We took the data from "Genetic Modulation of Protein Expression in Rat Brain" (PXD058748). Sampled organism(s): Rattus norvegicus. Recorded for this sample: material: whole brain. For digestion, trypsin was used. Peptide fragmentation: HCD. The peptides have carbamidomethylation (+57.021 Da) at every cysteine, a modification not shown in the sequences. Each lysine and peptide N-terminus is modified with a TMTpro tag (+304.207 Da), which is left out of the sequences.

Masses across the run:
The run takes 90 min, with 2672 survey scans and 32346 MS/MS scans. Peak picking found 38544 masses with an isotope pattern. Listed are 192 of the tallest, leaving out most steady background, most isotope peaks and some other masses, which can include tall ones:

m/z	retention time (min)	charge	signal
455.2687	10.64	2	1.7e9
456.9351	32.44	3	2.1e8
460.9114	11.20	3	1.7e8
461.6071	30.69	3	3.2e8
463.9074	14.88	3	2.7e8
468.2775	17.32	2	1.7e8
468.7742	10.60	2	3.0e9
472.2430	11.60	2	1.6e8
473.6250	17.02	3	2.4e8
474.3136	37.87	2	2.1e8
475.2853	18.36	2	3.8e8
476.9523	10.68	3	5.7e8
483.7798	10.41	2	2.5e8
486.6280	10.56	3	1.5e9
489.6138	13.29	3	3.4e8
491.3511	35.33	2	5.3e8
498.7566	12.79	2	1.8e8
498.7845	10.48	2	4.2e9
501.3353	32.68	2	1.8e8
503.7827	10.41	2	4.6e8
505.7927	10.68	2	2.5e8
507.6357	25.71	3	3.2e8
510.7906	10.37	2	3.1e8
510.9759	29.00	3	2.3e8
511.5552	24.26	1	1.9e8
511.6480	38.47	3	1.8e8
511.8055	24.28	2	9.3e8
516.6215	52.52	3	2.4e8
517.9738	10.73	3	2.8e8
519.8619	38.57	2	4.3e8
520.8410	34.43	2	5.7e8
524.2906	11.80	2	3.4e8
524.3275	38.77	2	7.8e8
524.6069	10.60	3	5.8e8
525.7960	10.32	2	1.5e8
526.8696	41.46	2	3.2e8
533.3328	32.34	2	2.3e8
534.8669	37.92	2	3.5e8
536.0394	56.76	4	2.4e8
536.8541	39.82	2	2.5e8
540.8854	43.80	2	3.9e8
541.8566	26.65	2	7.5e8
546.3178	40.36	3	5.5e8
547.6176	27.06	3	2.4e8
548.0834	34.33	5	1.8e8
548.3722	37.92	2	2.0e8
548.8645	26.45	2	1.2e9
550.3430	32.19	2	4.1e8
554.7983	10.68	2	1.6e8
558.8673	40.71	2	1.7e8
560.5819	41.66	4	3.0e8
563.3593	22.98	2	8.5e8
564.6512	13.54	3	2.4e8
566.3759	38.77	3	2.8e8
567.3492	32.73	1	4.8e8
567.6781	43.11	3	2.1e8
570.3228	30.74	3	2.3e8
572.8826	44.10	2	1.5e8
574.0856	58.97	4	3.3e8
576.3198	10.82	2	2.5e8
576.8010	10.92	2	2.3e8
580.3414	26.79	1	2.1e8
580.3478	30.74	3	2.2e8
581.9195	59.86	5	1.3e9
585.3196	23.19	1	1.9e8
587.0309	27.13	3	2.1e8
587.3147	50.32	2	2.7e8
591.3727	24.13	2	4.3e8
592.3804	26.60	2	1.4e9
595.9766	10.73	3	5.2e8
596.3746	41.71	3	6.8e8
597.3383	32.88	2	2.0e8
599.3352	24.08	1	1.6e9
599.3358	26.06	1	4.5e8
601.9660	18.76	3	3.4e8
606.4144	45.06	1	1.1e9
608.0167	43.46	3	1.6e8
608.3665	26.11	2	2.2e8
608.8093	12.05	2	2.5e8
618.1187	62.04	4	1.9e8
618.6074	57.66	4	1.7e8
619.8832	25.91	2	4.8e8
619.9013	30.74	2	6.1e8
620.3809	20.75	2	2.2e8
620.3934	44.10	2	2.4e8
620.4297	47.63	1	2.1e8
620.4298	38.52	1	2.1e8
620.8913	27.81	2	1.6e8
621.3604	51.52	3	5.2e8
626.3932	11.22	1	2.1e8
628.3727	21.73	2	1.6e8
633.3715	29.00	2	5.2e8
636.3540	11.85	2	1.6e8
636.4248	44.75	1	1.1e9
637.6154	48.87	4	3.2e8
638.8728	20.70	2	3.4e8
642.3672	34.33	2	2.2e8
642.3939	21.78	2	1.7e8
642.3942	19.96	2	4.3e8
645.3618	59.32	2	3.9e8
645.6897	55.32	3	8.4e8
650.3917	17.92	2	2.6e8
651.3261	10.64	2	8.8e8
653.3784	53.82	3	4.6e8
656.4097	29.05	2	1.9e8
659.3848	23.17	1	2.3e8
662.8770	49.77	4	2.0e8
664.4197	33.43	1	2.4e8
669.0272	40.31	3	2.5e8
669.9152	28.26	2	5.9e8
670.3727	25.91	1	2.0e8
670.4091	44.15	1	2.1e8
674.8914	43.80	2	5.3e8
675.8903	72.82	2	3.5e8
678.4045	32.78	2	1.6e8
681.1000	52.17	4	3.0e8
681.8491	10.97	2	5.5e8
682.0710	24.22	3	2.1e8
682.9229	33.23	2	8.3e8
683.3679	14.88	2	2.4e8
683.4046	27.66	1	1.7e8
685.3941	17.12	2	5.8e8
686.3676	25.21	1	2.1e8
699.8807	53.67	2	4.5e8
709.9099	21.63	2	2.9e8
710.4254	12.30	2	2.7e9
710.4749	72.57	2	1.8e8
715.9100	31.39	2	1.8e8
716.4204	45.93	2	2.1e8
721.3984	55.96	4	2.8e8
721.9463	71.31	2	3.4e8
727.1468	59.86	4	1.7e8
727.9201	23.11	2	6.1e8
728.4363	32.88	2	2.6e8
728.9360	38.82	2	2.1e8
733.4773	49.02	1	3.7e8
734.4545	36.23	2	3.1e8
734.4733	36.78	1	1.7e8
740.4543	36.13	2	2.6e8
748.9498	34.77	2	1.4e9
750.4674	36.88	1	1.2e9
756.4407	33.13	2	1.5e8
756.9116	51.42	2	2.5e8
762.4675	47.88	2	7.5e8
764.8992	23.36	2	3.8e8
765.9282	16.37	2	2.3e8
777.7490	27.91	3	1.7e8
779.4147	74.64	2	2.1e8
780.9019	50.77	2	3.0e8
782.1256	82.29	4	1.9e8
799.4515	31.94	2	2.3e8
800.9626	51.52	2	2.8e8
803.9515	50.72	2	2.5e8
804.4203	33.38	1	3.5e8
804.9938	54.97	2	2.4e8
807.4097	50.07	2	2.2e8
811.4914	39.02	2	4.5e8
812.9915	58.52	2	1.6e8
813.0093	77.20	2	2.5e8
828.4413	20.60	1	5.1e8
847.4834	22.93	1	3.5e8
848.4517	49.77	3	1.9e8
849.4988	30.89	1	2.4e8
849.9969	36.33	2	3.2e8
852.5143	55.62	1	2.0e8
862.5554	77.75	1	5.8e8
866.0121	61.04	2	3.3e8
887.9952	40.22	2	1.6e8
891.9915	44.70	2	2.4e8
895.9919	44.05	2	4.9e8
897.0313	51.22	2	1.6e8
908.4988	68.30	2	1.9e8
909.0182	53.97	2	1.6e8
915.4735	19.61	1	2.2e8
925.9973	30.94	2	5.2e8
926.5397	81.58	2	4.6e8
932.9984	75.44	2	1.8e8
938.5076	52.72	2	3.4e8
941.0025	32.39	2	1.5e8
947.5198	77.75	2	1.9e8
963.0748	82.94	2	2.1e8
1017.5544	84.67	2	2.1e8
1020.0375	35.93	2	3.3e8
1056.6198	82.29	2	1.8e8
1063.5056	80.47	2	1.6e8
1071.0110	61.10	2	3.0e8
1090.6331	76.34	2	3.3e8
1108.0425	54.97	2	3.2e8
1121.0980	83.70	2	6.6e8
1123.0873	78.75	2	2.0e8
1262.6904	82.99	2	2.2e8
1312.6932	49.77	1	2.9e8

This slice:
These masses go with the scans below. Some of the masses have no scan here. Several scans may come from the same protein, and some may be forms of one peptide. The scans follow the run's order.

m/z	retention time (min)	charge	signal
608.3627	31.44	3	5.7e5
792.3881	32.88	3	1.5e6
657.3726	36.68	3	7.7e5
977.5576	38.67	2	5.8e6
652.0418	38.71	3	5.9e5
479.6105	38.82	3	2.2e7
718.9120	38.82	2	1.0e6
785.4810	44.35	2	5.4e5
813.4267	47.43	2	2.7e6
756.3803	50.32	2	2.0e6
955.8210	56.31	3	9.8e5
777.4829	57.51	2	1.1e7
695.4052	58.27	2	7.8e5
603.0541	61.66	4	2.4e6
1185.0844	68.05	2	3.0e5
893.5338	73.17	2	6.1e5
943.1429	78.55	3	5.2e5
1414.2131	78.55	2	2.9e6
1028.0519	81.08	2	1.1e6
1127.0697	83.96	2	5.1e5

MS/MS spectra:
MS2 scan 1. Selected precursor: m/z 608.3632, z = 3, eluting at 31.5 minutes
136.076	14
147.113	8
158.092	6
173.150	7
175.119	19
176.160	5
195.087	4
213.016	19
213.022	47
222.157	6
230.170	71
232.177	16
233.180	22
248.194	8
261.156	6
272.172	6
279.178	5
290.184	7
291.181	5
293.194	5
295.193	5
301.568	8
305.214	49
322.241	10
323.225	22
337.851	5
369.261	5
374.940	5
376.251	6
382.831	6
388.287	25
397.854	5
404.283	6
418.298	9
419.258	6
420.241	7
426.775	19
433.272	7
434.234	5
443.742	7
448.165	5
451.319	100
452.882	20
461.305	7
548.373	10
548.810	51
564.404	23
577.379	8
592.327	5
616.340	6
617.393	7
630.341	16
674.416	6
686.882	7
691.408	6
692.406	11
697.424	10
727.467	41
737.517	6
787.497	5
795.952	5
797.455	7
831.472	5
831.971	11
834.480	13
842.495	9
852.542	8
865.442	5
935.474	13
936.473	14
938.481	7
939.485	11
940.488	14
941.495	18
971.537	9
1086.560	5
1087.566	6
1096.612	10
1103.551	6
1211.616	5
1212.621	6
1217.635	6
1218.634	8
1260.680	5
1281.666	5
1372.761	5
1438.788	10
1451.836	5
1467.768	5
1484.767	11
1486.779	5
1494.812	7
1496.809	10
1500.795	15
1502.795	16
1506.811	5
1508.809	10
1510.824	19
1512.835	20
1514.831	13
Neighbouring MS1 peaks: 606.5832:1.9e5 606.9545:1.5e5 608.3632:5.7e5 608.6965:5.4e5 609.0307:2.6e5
Shortlist:
  KDEDYLK	0.99
Annotated peaks:
y1 +K 451.319
y2 +L 564.404
y3 +Y 727.467
y4 +D 842.495
y5 +E 971.537
y6 +D 1086.560
b1 +K 737.517
b1++ 369.261
b2 +D 852.542
b2++ 426.775
b4 +ED 1096.612
b4++ 548.810
b5++ +Y 630.341
b6 +L 1372.761
b6++ 686.882
imm Y 136.076
tag ion 305.214
y6 isotope 1087.566

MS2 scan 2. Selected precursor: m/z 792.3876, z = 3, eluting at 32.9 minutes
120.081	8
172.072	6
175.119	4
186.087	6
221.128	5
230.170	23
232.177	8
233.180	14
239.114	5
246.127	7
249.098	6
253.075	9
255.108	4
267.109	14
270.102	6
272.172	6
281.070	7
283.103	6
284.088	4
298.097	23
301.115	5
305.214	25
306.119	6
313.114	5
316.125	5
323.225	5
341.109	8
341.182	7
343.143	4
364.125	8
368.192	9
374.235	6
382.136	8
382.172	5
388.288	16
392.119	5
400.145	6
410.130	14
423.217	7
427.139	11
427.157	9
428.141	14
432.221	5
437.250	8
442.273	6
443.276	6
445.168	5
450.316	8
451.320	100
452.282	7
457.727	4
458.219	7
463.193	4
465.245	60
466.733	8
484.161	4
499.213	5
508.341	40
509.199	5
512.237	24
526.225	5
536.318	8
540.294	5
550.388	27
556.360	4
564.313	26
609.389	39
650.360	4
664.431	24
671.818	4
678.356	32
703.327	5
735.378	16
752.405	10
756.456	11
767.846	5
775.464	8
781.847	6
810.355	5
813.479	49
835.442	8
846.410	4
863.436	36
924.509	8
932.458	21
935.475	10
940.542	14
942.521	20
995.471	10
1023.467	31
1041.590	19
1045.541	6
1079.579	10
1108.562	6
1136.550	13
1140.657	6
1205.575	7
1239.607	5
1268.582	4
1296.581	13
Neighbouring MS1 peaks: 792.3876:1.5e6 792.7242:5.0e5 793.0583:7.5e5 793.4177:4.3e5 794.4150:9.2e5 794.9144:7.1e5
Shortlist:
  CVNGQCICHEGFTGK	0.99
Annotated peaks:
y1 +K 451.320
y2 +G 508.341
y3 +T 609.389
y4 +F 756.456
y5 +G 813.479
y6 +E 942.521
y7 +H 1079.579
y7++ 540.294
y8 +C 1239.607
b1 +C 465.245
b2 +V 564.313
b3 +N 678.356
b4 +G 735.378
b5 +Q 863.436
b6 +C 1023.467
b7 +I 1136.550
b8 +C 1296.581
b10++ +HE 781.847
b11++ +G 810.355
y6-H2O 924.509
b5-NH3 846.410
a1 437.250
a2 536.318
a3 650.360
a5 835.442
a6 995.471
a7 1108.562
a8 1268.582
internal NG 172.072
internal GQ 186.087
internal HE-CO 239.114
internal HE-H2O 249.098
internal HE 267.109
internal CH-CO 270.102
internal CH 298.097
internal CHE 427.139
internal CHEG 484.161
imm F 120.081
tag ion 305.214

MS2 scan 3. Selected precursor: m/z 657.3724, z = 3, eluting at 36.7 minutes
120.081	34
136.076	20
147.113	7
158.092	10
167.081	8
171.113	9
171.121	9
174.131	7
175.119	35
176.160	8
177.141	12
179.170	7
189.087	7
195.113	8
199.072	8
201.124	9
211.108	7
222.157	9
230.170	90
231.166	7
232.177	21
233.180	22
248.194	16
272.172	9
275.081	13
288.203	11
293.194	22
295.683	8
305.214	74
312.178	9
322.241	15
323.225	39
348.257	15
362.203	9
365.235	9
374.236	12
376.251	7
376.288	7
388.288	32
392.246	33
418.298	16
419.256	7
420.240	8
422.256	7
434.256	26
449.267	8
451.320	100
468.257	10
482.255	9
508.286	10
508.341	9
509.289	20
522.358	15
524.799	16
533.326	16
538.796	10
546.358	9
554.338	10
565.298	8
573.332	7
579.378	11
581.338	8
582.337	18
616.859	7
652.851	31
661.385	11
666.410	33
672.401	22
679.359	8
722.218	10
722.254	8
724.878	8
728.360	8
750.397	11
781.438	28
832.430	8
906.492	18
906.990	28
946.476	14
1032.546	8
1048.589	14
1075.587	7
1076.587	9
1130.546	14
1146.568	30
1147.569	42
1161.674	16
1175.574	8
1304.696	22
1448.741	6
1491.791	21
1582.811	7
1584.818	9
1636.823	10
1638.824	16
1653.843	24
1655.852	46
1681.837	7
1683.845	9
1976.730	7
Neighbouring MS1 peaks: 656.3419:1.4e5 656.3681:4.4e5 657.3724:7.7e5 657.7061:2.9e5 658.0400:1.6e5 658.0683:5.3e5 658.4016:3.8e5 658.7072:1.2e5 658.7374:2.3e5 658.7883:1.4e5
Shortlist:
  ERVCNLIDSGAK	0.99
Annotated peaks:
y1 +K 451.320
y2 +A 522.358
y3 +G 579.378
y4 +S 666.410
y5 +D 781.438
b1 +E 434.256
b2++ +R 295.683
b5++ +VCN 482.255
b6 +L 1076.587
b6++ 538.796
b8 +ID 1304.696
b8++ 652.851
b10 +SG 1448.741
b10++ 724.878
b2-NH3 573.332
b3-NH3 672.401
b4-NH3 832.430
b5-NH3 946.476
a6 1048.589
tag ion 305.214

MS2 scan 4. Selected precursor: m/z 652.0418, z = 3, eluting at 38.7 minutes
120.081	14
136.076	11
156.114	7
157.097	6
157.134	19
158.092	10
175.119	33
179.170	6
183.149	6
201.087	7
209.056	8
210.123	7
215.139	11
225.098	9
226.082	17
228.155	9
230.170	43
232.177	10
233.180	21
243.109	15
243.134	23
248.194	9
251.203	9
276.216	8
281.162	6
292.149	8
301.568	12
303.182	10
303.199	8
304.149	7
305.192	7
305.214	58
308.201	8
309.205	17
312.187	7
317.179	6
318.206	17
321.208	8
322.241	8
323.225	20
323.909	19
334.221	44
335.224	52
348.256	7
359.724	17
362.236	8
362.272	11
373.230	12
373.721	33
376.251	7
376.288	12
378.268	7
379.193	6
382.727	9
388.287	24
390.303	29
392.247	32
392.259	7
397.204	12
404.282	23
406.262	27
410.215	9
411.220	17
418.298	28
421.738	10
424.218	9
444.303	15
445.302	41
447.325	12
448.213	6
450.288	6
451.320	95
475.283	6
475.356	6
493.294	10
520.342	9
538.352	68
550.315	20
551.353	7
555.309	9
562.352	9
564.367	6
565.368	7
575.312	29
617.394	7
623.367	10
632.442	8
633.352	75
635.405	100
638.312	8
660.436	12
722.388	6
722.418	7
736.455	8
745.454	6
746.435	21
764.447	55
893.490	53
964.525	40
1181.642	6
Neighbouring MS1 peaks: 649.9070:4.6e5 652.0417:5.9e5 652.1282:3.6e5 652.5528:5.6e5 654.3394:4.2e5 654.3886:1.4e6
Shortlist:
  TSGTLEAINQPSK	0.99
Annotated peaks:
y1 +K 451.320
y2 +S 538.352
y3 +P 635.405
y3++ 318.206
b1 +T 406.262
b2 +S 493.294
b3 +G 550.315
b5 +TL 764.447
b6 +E 893.490
b7 +A 964.525
y2-H2O 520.342
y3-H2O 617.394
y4-H2O 745.454
y4-H2O++ 373.230
y4-NH3++ 373.721
b2-H2O 475.283
b4-H2O 633.352
b5-H2O 746.435
a1 378.268
a5 736.455
tag ion 305.214

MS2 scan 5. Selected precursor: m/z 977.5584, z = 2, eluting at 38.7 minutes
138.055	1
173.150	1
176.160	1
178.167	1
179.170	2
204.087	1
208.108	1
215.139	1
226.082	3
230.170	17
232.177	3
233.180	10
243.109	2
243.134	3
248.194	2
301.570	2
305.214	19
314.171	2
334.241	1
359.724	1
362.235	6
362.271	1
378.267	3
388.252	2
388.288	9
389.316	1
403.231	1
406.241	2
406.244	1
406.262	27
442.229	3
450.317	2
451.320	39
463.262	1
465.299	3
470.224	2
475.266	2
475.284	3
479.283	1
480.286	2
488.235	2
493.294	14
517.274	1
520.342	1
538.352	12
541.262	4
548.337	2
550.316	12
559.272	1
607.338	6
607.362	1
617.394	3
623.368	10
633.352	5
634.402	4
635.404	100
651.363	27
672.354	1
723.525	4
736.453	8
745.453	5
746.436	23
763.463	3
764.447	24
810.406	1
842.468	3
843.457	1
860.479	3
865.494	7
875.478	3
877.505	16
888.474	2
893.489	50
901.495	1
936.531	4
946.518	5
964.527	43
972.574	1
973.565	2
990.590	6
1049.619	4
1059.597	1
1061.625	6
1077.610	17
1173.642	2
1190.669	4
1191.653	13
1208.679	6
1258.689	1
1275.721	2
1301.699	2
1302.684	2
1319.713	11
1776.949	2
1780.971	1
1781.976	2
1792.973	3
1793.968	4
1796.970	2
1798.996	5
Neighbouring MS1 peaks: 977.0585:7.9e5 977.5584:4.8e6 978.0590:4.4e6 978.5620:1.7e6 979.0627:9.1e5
The same neutral mass as scan 4, at another charge and at about the same time. The peaks in common include that scan's b2, b3, b5, b6, b7, y1, y2 and y3.
Shortlist:
  TSGTLEAINQPSK	0.99
Annotated peaks:
y1 +K 451.320
y2 +S 538.352
y3 +P 635.404
y4 +Q 763.463
y5 +N 877.505
y6 +I 990.590
y7 +A 1061.625
y8 +E 1190.669
b1 +T 406.262
b2 +S 493.294
b3 +G 550.316
b4 +T 651.363
b5 +L 764.447
b6 +E 893.489
b7 +A 964.527
b8 +I 1077.610
b9 +N 1191.653
b10 +Q 1319.713
y2-H2O 520.342
y3-H2O 617.394
y4-H2O 745.453
y5-NH3 860.479
y6-H2O 972.574
y6-NH3 973.565
b2-H2O 475.284
b4-H2O 633.352
b5-H2O 746.436
b6-H2O 875.478
b7-H2O 946.518
b8-H2O 1059.597
b9-H2O 1173.642
b10-H2O 1301.699
b10-NH3 1302.684
a1 378.267
a2 465.299
a4 623.368
a5 736.453
a6 865.494
a7 936.531
a8 1049.619
internal TL 215.139
internal NQ 243.109
internal LE 243.134
internal LEA 314.171
tag ion 305.214

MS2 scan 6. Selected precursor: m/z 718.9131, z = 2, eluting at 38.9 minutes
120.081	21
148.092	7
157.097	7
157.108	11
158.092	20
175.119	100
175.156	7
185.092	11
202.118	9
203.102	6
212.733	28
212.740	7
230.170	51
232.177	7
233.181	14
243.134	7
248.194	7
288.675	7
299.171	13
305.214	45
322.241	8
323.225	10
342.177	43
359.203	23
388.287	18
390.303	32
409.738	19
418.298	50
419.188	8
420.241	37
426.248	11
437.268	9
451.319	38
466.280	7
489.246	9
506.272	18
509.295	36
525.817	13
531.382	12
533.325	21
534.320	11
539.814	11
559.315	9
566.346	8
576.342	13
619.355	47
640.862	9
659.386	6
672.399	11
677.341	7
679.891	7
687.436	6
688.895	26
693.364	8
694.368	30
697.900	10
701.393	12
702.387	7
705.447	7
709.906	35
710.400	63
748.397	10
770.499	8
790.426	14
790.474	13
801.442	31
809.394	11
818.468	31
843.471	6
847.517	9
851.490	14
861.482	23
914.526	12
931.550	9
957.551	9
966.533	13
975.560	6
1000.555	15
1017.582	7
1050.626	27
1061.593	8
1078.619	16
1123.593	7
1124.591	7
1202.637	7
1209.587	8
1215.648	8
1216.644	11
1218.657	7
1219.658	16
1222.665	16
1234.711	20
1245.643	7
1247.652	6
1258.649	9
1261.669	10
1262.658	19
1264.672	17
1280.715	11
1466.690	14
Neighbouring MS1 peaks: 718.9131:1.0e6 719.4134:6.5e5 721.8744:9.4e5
Shortlist:
  DRIEIFPSR	0.99
Annotated peaks:
y1 +R 175.119
y3 +PS 359.203
y4 +F 506.272
y5 +I 619.355
y6 +E 748.397
y7 +I 861.482
y8 +R 1017.582
y8++ 509.295
b1 +D 420.241
b2 +R 576.342
b4 +IE 818.468
b4++ 409.738
b5 +I 931.550
b5++ 466.280
b6 +F 1078.619
b6++ 539.814
y1-H2O 157.108
y1-NH3 158.092
y3-NH3 342.177
y4-NH3 489.246
y7-H2O 843.471
y8-NH3 1000.555
b2-NH3 559.315
b3-NH3 672.399
b4-NH3 801.442
b5-NH3 914.526
b6-NH3 1061.593
a4 790.474
a6 1050.626
p-H2O++ 709.906
p-NH3++ 710.400
internal PS-CO 157.097
internal PS 185.092
internal IE 243.134
imm F 120.081
tag ion 305.214

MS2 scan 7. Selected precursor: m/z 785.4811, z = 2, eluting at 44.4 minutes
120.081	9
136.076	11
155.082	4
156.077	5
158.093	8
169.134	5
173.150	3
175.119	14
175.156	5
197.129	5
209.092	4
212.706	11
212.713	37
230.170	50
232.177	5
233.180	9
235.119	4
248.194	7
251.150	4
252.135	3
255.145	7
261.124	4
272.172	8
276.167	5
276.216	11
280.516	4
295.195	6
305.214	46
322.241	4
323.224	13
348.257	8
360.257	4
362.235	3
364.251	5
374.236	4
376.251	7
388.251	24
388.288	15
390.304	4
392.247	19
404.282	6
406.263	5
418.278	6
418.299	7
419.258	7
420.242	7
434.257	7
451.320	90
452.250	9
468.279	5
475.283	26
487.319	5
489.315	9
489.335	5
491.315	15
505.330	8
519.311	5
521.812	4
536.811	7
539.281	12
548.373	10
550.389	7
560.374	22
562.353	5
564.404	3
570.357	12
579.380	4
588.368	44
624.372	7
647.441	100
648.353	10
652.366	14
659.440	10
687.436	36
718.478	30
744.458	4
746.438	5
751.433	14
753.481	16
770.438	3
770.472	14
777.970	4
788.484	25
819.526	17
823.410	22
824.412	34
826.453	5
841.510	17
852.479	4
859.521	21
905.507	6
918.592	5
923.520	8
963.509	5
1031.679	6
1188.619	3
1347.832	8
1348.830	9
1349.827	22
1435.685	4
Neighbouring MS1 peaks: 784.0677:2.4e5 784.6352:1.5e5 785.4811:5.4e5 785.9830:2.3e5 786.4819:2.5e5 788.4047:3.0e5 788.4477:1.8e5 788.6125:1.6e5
Shortlist:
  M[Oxidation]SLVTAPVK	0.99
Annotated peaks:
y1 +K 451.320
y2 +V 550.389
y3 +P 647.441
y4 +A 718.478
y5 +T 819.526
y6 +V 918.592
y7 +L 1031.679
b1 +M[Oxidation] 452.250
b2 +S 539.281
b3 +L 652.366
b4 +V 751.433
b5 +T 852.479
b6 +A 923.520
b2-CH4SO 475.283
b3-CH4SO 588.368
b4-CH4SO 687.436
b5-CH4SO 788.484
b6-CH4SO 859.521
b6-H2O 905.507
a3 624.372
p-CH4SO++ 753.481
tag ion 305.214

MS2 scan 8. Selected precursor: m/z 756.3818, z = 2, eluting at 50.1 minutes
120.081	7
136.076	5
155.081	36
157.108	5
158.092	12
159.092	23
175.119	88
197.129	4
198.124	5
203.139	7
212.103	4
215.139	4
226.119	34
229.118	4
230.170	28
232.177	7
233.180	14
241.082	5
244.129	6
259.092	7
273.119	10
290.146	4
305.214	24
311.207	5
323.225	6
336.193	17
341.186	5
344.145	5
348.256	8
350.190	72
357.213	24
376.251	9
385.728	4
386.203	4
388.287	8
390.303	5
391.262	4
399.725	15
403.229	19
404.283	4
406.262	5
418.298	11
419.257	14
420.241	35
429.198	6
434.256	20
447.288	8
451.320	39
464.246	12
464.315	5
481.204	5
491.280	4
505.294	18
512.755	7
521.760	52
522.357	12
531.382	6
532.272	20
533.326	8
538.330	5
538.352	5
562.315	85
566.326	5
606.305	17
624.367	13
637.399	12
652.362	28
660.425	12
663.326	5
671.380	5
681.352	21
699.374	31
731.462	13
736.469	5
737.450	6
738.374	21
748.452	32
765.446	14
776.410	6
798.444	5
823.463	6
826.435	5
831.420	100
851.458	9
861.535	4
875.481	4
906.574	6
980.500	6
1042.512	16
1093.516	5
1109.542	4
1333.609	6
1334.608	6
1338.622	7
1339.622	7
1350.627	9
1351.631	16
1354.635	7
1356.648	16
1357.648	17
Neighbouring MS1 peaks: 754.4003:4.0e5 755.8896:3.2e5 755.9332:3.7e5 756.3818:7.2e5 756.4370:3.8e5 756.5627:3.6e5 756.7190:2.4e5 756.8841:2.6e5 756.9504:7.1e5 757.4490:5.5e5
Shortlist:
  NFDGLEEIDR	0.90
Annotated peaks:
y1 +R 175.119
y2 +D 290.146
y3 +I 403.229
y4 +E 532.272
y7 +GLE 831.420
y9 +FD 1093.516
b1 +N 419.257
b2 +F 566.326
b3 +D 681.352
b4 +G 738.374
b5 +L 851.458
b6 +E 980.500
b7 +E 1109.542
y1-H2O 157.108
y1-NH3 158.092
y2-NH3 273.119
y3-NH3 386.203
a1 391.262
a2 538.330
a5 823.463
internal GLEE 429.198
imm F 120.081
tag ion 305.214

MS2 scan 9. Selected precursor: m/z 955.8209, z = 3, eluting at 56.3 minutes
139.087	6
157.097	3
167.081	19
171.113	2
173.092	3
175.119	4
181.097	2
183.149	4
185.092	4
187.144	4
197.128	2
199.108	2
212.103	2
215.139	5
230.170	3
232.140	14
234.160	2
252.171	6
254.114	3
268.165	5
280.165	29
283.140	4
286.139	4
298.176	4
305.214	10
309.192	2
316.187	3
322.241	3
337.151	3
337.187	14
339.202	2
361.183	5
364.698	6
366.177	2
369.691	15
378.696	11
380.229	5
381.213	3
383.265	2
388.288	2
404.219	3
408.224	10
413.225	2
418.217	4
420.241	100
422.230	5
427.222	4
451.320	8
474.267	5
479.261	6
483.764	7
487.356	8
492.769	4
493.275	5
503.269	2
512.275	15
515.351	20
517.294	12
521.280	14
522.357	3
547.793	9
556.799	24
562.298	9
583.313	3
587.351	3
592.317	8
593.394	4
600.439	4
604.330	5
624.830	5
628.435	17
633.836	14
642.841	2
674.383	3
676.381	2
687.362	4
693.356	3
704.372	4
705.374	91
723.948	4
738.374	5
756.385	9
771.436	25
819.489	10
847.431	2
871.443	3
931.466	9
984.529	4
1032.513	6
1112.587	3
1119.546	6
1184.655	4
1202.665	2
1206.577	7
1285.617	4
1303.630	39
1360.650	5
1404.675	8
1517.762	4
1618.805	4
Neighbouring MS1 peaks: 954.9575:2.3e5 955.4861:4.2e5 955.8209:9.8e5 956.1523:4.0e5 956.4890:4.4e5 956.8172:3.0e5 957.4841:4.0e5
Shortlist:
  DPSM[Oxidation]SPLGAATLTPSSTCPSLIEGR	0.90
Annotated peaks:
y1 +R 175.119
y2 +G 232.140
y3 +E 361.183
y3++ 181.097
y4 +I 474.267
y5 +L 587.351
y6 +S 674.383
y7 +P 771.436
y8 +C 931.466
y9 +T 1032.513
y10 +S 1119.546
y11 +S 1206.577
y12 +P 1303.630
y13 +T 1404.675
y14 +L 1517.762
y15 +T 1618.805
b1 +D 420.241
b2 +P 517.294
b3 +S 604.330
y12-H2O 1285.617
b4-CH4SO 687.362
b6-CH4SO 871.443
b7-CH4SO 984.529
b9-CH4SO 1112.587
internal PLG 268.165
internal SPL-H2O 280.165
internal TPS 286.139
internal SPL 298.176
internal TLT 316.187
internal PLGA 339.202
tag ion 305.214

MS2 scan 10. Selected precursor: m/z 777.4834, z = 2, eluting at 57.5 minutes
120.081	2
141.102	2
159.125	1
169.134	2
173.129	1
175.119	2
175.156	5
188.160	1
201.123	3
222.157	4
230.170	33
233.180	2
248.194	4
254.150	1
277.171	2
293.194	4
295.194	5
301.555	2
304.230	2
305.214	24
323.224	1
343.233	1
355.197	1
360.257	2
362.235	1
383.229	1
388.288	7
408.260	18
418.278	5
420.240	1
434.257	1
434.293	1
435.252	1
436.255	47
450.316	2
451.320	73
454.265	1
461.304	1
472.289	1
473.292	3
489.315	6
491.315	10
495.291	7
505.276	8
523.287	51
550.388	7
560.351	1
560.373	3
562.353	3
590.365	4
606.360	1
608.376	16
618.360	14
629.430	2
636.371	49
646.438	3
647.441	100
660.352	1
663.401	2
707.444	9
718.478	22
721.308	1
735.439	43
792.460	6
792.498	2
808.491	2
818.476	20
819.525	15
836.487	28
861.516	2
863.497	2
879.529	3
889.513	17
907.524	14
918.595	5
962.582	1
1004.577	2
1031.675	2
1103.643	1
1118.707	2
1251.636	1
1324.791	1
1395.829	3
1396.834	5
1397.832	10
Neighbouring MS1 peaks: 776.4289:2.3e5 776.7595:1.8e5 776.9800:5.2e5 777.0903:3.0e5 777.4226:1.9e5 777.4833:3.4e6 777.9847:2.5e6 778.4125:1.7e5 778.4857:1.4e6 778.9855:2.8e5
Compared with scan 7, the neutral mass is about 16.00 Da lighter. The peaks in common include scan 7's y1, y2, y3, y4, y5, y6 and y7. Moved by the same mass: that scan's b1 to 436.255, b2 to 523.287, b3 to 636.371, b4 to 735.439, b5 to 836.487.
Shortlist:
  MSLVTAPVK	0.99
Annotated peaks:
y1 +K 451.320
y2 +V 550.388
y3 +P 647.441
y4 +A 718.478
y5 +T 819.525
y6 +V 918.595
y7 +L 1031.675
y8 +S 1118.707
b1 +M 436.255
b2 +S 523.287
b3 +L 636.371
b4 +V 735.439
b5 +T 836.487
b6 +A 907.524
b7 +P 1004.577
b8 +V 1103.643
y1-NH3 434.293
y3-H2O 629.430
b2-H2O 505.276
b3-H2O 618.360
b5-H2O 818.476
b6-H2O 889.513
a1 408.260
a2 495.291
a3 608.376
a4 707.444
a5 808.491
a6 879.529
internal SL-CO 173.129
internal SL 201.123
tag ion 305.214

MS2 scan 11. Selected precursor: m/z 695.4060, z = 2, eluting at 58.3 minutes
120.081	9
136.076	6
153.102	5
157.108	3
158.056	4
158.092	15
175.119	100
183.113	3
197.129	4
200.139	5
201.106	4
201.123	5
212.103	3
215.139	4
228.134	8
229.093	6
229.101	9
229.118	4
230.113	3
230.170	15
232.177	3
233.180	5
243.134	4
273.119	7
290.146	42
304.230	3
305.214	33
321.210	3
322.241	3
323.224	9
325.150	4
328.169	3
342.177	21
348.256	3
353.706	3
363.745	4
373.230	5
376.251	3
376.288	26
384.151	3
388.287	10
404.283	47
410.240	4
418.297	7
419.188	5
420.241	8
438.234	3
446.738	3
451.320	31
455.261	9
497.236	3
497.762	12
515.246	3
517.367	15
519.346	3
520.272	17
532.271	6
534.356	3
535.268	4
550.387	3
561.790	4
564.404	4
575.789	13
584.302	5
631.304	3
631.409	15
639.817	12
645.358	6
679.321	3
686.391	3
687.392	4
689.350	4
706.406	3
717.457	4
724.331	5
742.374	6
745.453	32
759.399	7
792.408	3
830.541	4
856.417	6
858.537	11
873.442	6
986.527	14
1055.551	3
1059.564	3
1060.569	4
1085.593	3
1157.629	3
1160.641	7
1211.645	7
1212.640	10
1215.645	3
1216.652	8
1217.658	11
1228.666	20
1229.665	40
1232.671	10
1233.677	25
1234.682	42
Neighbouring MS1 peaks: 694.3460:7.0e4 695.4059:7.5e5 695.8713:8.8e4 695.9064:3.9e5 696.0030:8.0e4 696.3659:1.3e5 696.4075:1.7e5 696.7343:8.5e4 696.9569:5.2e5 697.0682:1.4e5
Shortlist:
  VINNILEDR	0.99
Annotated peaks:
y1 +R 175.119
y2 +D 290.146
y3 +E 419.188
y4 +L 532.271
y5 +I 645.358
y6 +N 759.399
y7 +N 873.442
y8 +I 986.527
b1 +V 404.283
b2 +I 517.367
b3 +N 631.409
b4 +N 745.453
b5 +I 858.537
y1-H2O 157.108
y1-NH3 158.092
y2-NH3 273.119
y4-NH3 515.246
y6-NH3 742.374
y7-NH3 856.417
a1 376.288
a4 717.457
a5 830.541
internal INN 342.177
internal INNI 455.261
tag ion 305.214

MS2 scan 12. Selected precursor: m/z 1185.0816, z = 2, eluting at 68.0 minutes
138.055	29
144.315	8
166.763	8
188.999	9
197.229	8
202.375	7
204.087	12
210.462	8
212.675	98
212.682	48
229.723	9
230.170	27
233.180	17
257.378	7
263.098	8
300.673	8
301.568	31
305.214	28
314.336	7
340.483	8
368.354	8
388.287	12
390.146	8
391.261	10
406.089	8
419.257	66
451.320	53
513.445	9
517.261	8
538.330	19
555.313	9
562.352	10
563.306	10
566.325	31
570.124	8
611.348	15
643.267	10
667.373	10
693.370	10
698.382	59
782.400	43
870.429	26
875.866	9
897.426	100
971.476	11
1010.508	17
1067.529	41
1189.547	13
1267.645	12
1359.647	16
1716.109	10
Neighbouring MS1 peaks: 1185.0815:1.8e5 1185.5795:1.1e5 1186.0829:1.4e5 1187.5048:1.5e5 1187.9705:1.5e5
Shortlist:
  NFTDDLGLSMTGDSCK	0.99
Annotated peaks:
y1 +K 451.320
y2 +C 611.348
y3 +S 698.382
y5 +GD 870.429
y6 +T 971.476
y8 +SM 1189.547
y10 +GL 1359.647
b1 +N 419.257
b2 +F 566.325
b3 +T 667.373
b4 +D 782.400
b5 +D 897.426
b6 +L 1010.508
b7 +G 1067.529
b9 +LS 1267.645
a1 391.261
a2 538.330
tag ion 305.214

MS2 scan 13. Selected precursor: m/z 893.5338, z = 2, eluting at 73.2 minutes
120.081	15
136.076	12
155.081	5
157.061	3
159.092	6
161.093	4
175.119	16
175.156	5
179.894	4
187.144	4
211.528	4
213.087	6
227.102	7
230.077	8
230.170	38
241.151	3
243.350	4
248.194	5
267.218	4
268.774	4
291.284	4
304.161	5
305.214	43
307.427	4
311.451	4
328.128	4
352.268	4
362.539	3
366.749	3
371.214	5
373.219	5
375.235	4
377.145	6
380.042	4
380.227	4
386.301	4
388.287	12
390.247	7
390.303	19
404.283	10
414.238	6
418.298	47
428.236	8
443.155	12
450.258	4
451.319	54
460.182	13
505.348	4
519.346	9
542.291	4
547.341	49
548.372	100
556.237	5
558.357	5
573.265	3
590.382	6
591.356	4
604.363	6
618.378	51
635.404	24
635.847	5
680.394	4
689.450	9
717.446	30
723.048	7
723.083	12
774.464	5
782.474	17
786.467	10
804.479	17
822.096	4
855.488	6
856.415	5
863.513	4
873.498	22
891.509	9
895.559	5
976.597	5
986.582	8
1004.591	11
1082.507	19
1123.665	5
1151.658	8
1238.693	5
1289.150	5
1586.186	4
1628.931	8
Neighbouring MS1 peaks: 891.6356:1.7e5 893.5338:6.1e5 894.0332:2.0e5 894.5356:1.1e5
Shortlist:
  LEAVSSLFSPK	0.99
Annotated peaks:
y1 +K 451.319
y2 +P 548.372
y3 +S 635.404
y4 +F 782.474
y5 +L 895.559
b1 +L 418.298
b2 +E 547.341
b3 +A 618.378
b4 +V 717.446
b5 +S 804.479
b6 +S 891.509
b7 +L 1004.591
b8 +F 1151.658
b9 +S 1238.693
b5-H2O 786.467
b6-H2O 873.498
b7-H2O 986.582
a1 390.303
a2 519.346
a3 590.382
a4 689.450
a6 863.513
a7 976.597
a8 1123.665
imm F 120.081
tag ion 305.214

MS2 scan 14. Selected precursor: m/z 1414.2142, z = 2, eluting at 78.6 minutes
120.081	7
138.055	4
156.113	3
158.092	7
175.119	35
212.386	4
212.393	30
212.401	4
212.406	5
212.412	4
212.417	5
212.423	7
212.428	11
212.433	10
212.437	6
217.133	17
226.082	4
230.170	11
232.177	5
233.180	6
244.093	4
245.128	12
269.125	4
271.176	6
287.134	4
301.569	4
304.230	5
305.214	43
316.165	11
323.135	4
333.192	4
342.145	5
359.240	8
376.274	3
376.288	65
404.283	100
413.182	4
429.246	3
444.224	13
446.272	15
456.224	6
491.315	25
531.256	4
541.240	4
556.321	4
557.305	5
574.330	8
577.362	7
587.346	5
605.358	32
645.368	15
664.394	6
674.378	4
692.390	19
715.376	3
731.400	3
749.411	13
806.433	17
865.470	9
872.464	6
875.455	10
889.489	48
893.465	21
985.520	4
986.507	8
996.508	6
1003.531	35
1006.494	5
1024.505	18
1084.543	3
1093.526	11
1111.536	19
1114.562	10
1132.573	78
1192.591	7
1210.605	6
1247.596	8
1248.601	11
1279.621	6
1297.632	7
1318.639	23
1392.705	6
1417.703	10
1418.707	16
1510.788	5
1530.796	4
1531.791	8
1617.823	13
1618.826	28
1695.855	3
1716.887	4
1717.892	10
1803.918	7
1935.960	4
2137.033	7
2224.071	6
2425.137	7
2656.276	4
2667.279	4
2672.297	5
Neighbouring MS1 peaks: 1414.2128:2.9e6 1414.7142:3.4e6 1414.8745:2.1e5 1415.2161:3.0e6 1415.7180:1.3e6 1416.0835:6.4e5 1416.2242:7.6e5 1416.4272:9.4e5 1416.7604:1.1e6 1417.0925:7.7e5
Shortlist:
  VSNSGGSMSVSLVADENPFAQSALR	0.99
Annotated peaks:
y1 +R 175.119
y3 +AL 359.240
y4 +S 446.272
y5 +Q 574.330
y6 +A 645.368
y8 +PF 889.489
y9 +N 1003.531
y10 +E 1132.573
y11 +D 1247.596
y12 +A 1318.639
y13 +V 1417.703
y14 +L 1530.796
y15 +S 1617.823
y16 +V 1716.887
y17 +S 1803.918
b1 +V 404.283
b2 +S 491.315
b3 +N 605.358
b4 +S 692.390
b5 +G 749.411
b6 +G 806.433
b7 +S 893.465
b8 +M 1024.505
b9 +S 1111.536
b10 +V 1210.605
b11 +S 1297.632
b15 1695.855
y1-NH3 158.092
y2-NH3 271.176
y4-NH3 429.246
y5-H2O 556.321
y5-NH3 557.305
y8-NH3 872.464
y9-H2O 985.520
y9-NH3 986.507
y10-H2O 1114.562
b3-H2O 587.346
b4-H2O 674.378
b5-H2O 731.400
b7-H2O 875.455
b8-H2O 1006.494
b9-H2O 1093.526
b10-H2O 1192.591
b11-H2O 1279.621
b12-H2O 1392.705
a1 376.288
a3 577.362
a4 664.394
a7 865.470
a8 996.508
internal PF-CO 217.133
internal EN-H2O 226.082
internal EN 244.093
internal PF 245.128
internal AQS-H2O 269.125
internal AQS 287.134
internal PFA 316.165
internal PFAQ 444.224
internal PFAQS 531.256
imm F 120.081
tag ion 305.214
y11 isotope 1248.601
y13 isotope 1418.707
y14 isotope 1531.791

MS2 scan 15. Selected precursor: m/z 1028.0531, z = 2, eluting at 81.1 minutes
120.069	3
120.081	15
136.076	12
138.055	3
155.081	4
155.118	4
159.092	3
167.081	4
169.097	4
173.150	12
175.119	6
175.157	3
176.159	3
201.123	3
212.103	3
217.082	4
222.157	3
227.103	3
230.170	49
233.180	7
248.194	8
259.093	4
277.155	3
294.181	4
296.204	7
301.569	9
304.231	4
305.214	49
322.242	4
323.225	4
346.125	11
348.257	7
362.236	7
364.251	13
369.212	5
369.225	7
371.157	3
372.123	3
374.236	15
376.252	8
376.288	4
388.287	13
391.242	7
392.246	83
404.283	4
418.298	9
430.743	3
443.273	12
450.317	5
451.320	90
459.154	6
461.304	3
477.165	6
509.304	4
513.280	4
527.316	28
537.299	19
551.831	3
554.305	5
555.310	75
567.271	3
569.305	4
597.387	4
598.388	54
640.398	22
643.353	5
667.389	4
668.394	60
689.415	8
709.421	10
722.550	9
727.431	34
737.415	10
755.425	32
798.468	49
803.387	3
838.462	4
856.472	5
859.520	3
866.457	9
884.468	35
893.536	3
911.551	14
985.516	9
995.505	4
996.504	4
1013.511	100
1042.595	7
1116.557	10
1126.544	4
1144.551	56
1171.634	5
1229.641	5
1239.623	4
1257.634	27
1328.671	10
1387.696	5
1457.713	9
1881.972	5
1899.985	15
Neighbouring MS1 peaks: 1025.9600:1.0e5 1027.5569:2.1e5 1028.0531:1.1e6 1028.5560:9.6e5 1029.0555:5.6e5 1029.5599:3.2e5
Shortlist:
  SYLSEEMIAEFK	0.99
Annotated peaks:
y1 +K 451.320
y2 +F 598.388
y3 +E 727.431
y4 +A 798.468
y5 +I 911.551
y6 +M 1042.595
y7 +E 1171.634
b1 +S 392.246
b2 +Y 555.310
b3 +L 668.394
b4 +S 755.425
b5 +E 884.468
b6 +E 1013.511
b7 +M 1144.551
b8 +I 1257.634
b9 +A 1328.671
b10 +E 1457.713
y3-H2O 709.421
y5-H2O 893.536
b2-H2O 537.299
b4-H2O 737.415
b5-H2O 866.457
b6-H2O 995.505
b7-H2O 1126.544
b8-H2O 1239.623
a1 364.251
a2 527.316
a3 640.398
a5 856.472
a6 985.516
a7 1116.557
a8 1229.641
internal LS 201.123
internal SE 217.082
internal EE 259.093
internal YL 277.155
internal SEE 346.125
internal SEEM 477.165
imm F 120.081
imm Y 136.076
tag ion 305.214
b6-H2O isotope 996.504

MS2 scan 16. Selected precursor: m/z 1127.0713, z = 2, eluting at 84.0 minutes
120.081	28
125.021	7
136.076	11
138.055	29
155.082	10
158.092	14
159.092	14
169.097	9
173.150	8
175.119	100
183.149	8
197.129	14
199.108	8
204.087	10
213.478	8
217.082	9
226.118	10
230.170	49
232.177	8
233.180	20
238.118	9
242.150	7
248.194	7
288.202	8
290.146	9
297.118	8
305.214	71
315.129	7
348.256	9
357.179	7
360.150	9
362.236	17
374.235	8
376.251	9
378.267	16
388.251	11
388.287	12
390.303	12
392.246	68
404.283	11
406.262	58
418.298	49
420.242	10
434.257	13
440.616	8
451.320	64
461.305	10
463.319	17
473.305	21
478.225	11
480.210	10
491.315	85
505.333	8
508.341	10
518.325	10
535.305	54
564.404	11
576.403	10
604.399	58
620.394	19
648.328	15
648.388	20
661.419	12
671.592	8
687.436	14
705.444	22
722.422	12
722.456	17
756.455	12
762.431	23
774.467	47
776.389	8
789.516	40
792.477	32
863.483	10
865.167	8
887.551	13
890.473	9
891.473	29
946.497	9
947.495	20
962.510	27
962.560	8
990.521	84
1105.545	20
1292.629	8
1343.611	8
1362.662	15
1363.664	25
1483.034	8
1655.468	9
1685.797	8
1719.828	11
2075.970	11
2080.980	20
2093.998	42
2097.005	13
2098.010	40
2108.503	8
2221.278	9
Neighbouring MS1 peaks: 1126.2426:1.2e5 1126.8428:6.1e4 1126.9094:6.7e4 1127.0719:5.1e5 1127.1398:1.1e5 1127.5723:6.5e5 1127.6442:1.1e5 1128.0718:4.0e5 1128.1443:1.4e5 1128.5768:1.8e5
Shortlist:
  TELNEAWDTLQGLTSDR	0.99
Annotated peaks:
y1 +R 175.119
y2 +D 290.146
y4 +TS 478.225
y6 +GL 648.328
y7 +Q 776.389
y9 +TL 990.521
y10 +D 1105.545
y12 +AW 1362.662
b1 +T 406.262
b2 +E 535.305
b3 +L 648.388
b4 +N 762.431
b5 +E 891.473
b6 +A 962.510
y1-NH3 158.092
y3-NH3 360.150
a1 378.267
a3 620.394
a5 863.483
internal NEA-H2O 297.118
internal NEA 315.129
internal ELN 357.179
imm W 159.092
tag ion 305.214

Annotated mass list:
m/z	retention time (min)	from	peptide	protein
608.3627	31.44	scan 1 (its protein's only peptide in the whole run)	KDEDYLK	Arhgap20 (rests on one peptide)
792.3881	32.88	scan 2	CVNGQCICHEGFTGK	Tnc
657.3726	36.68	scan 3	ERVCNLIDSGAK	Aldh6a1
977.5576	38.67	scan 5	TSGTLEAINQPSK	Asap2
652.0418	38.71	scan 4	TSGTLEAINQPSK	Asap2
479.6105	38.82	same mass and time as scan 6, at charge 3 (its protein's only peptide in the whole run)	DRIEIFPSR	Atp6v1d (rests on one peptide)
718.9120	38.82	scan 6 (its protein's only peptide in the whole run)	DRIEIFPSR	Atp6v1d (rests on one peptide)
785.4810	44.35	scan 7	M[Oxidation]SLVTAPVK	Rtn1
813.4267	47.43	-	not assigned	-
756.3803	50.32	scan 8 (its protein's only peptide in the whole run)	NFDGLEEIDR	Ncoa2 (rests on one peptide)
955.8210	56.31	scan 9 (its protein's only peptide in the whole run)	DPSM[Oxidation]SPLGAATLTPSSTCPSLIEGR	Kif1a (rests on one peptide)
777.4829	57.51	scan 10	MSLVTAPVK	Rtn1
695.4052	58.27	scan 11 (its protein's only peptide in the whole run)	VINNILEDR	Ascc2 (rests on one peptide)
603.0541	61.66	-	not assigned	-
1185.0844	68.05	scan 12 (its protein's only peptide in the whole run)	NFTDDLGLSMTGDSCK	Tp53bp1 (rests on one peptide)
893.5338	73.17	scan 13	LEAVSSLFSPK	Sars1
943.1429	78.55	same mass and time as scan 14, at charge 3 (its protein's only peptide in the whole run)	VSNSGGSMSVSLVADENPFAQSALR	Gsn (rests on one peptide)
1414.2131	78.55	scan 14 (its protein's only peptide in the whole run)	VSNSGGSMSVSLVADENPFAQSALR	Gsn (rests on one peptide)
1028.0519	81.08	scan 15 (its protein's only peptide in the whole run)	SYLSEEMIAEFK	Tnnc2 (rests on one peptide)
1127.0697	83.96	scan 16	TELNEAWDTLQGLTSDR	Spta1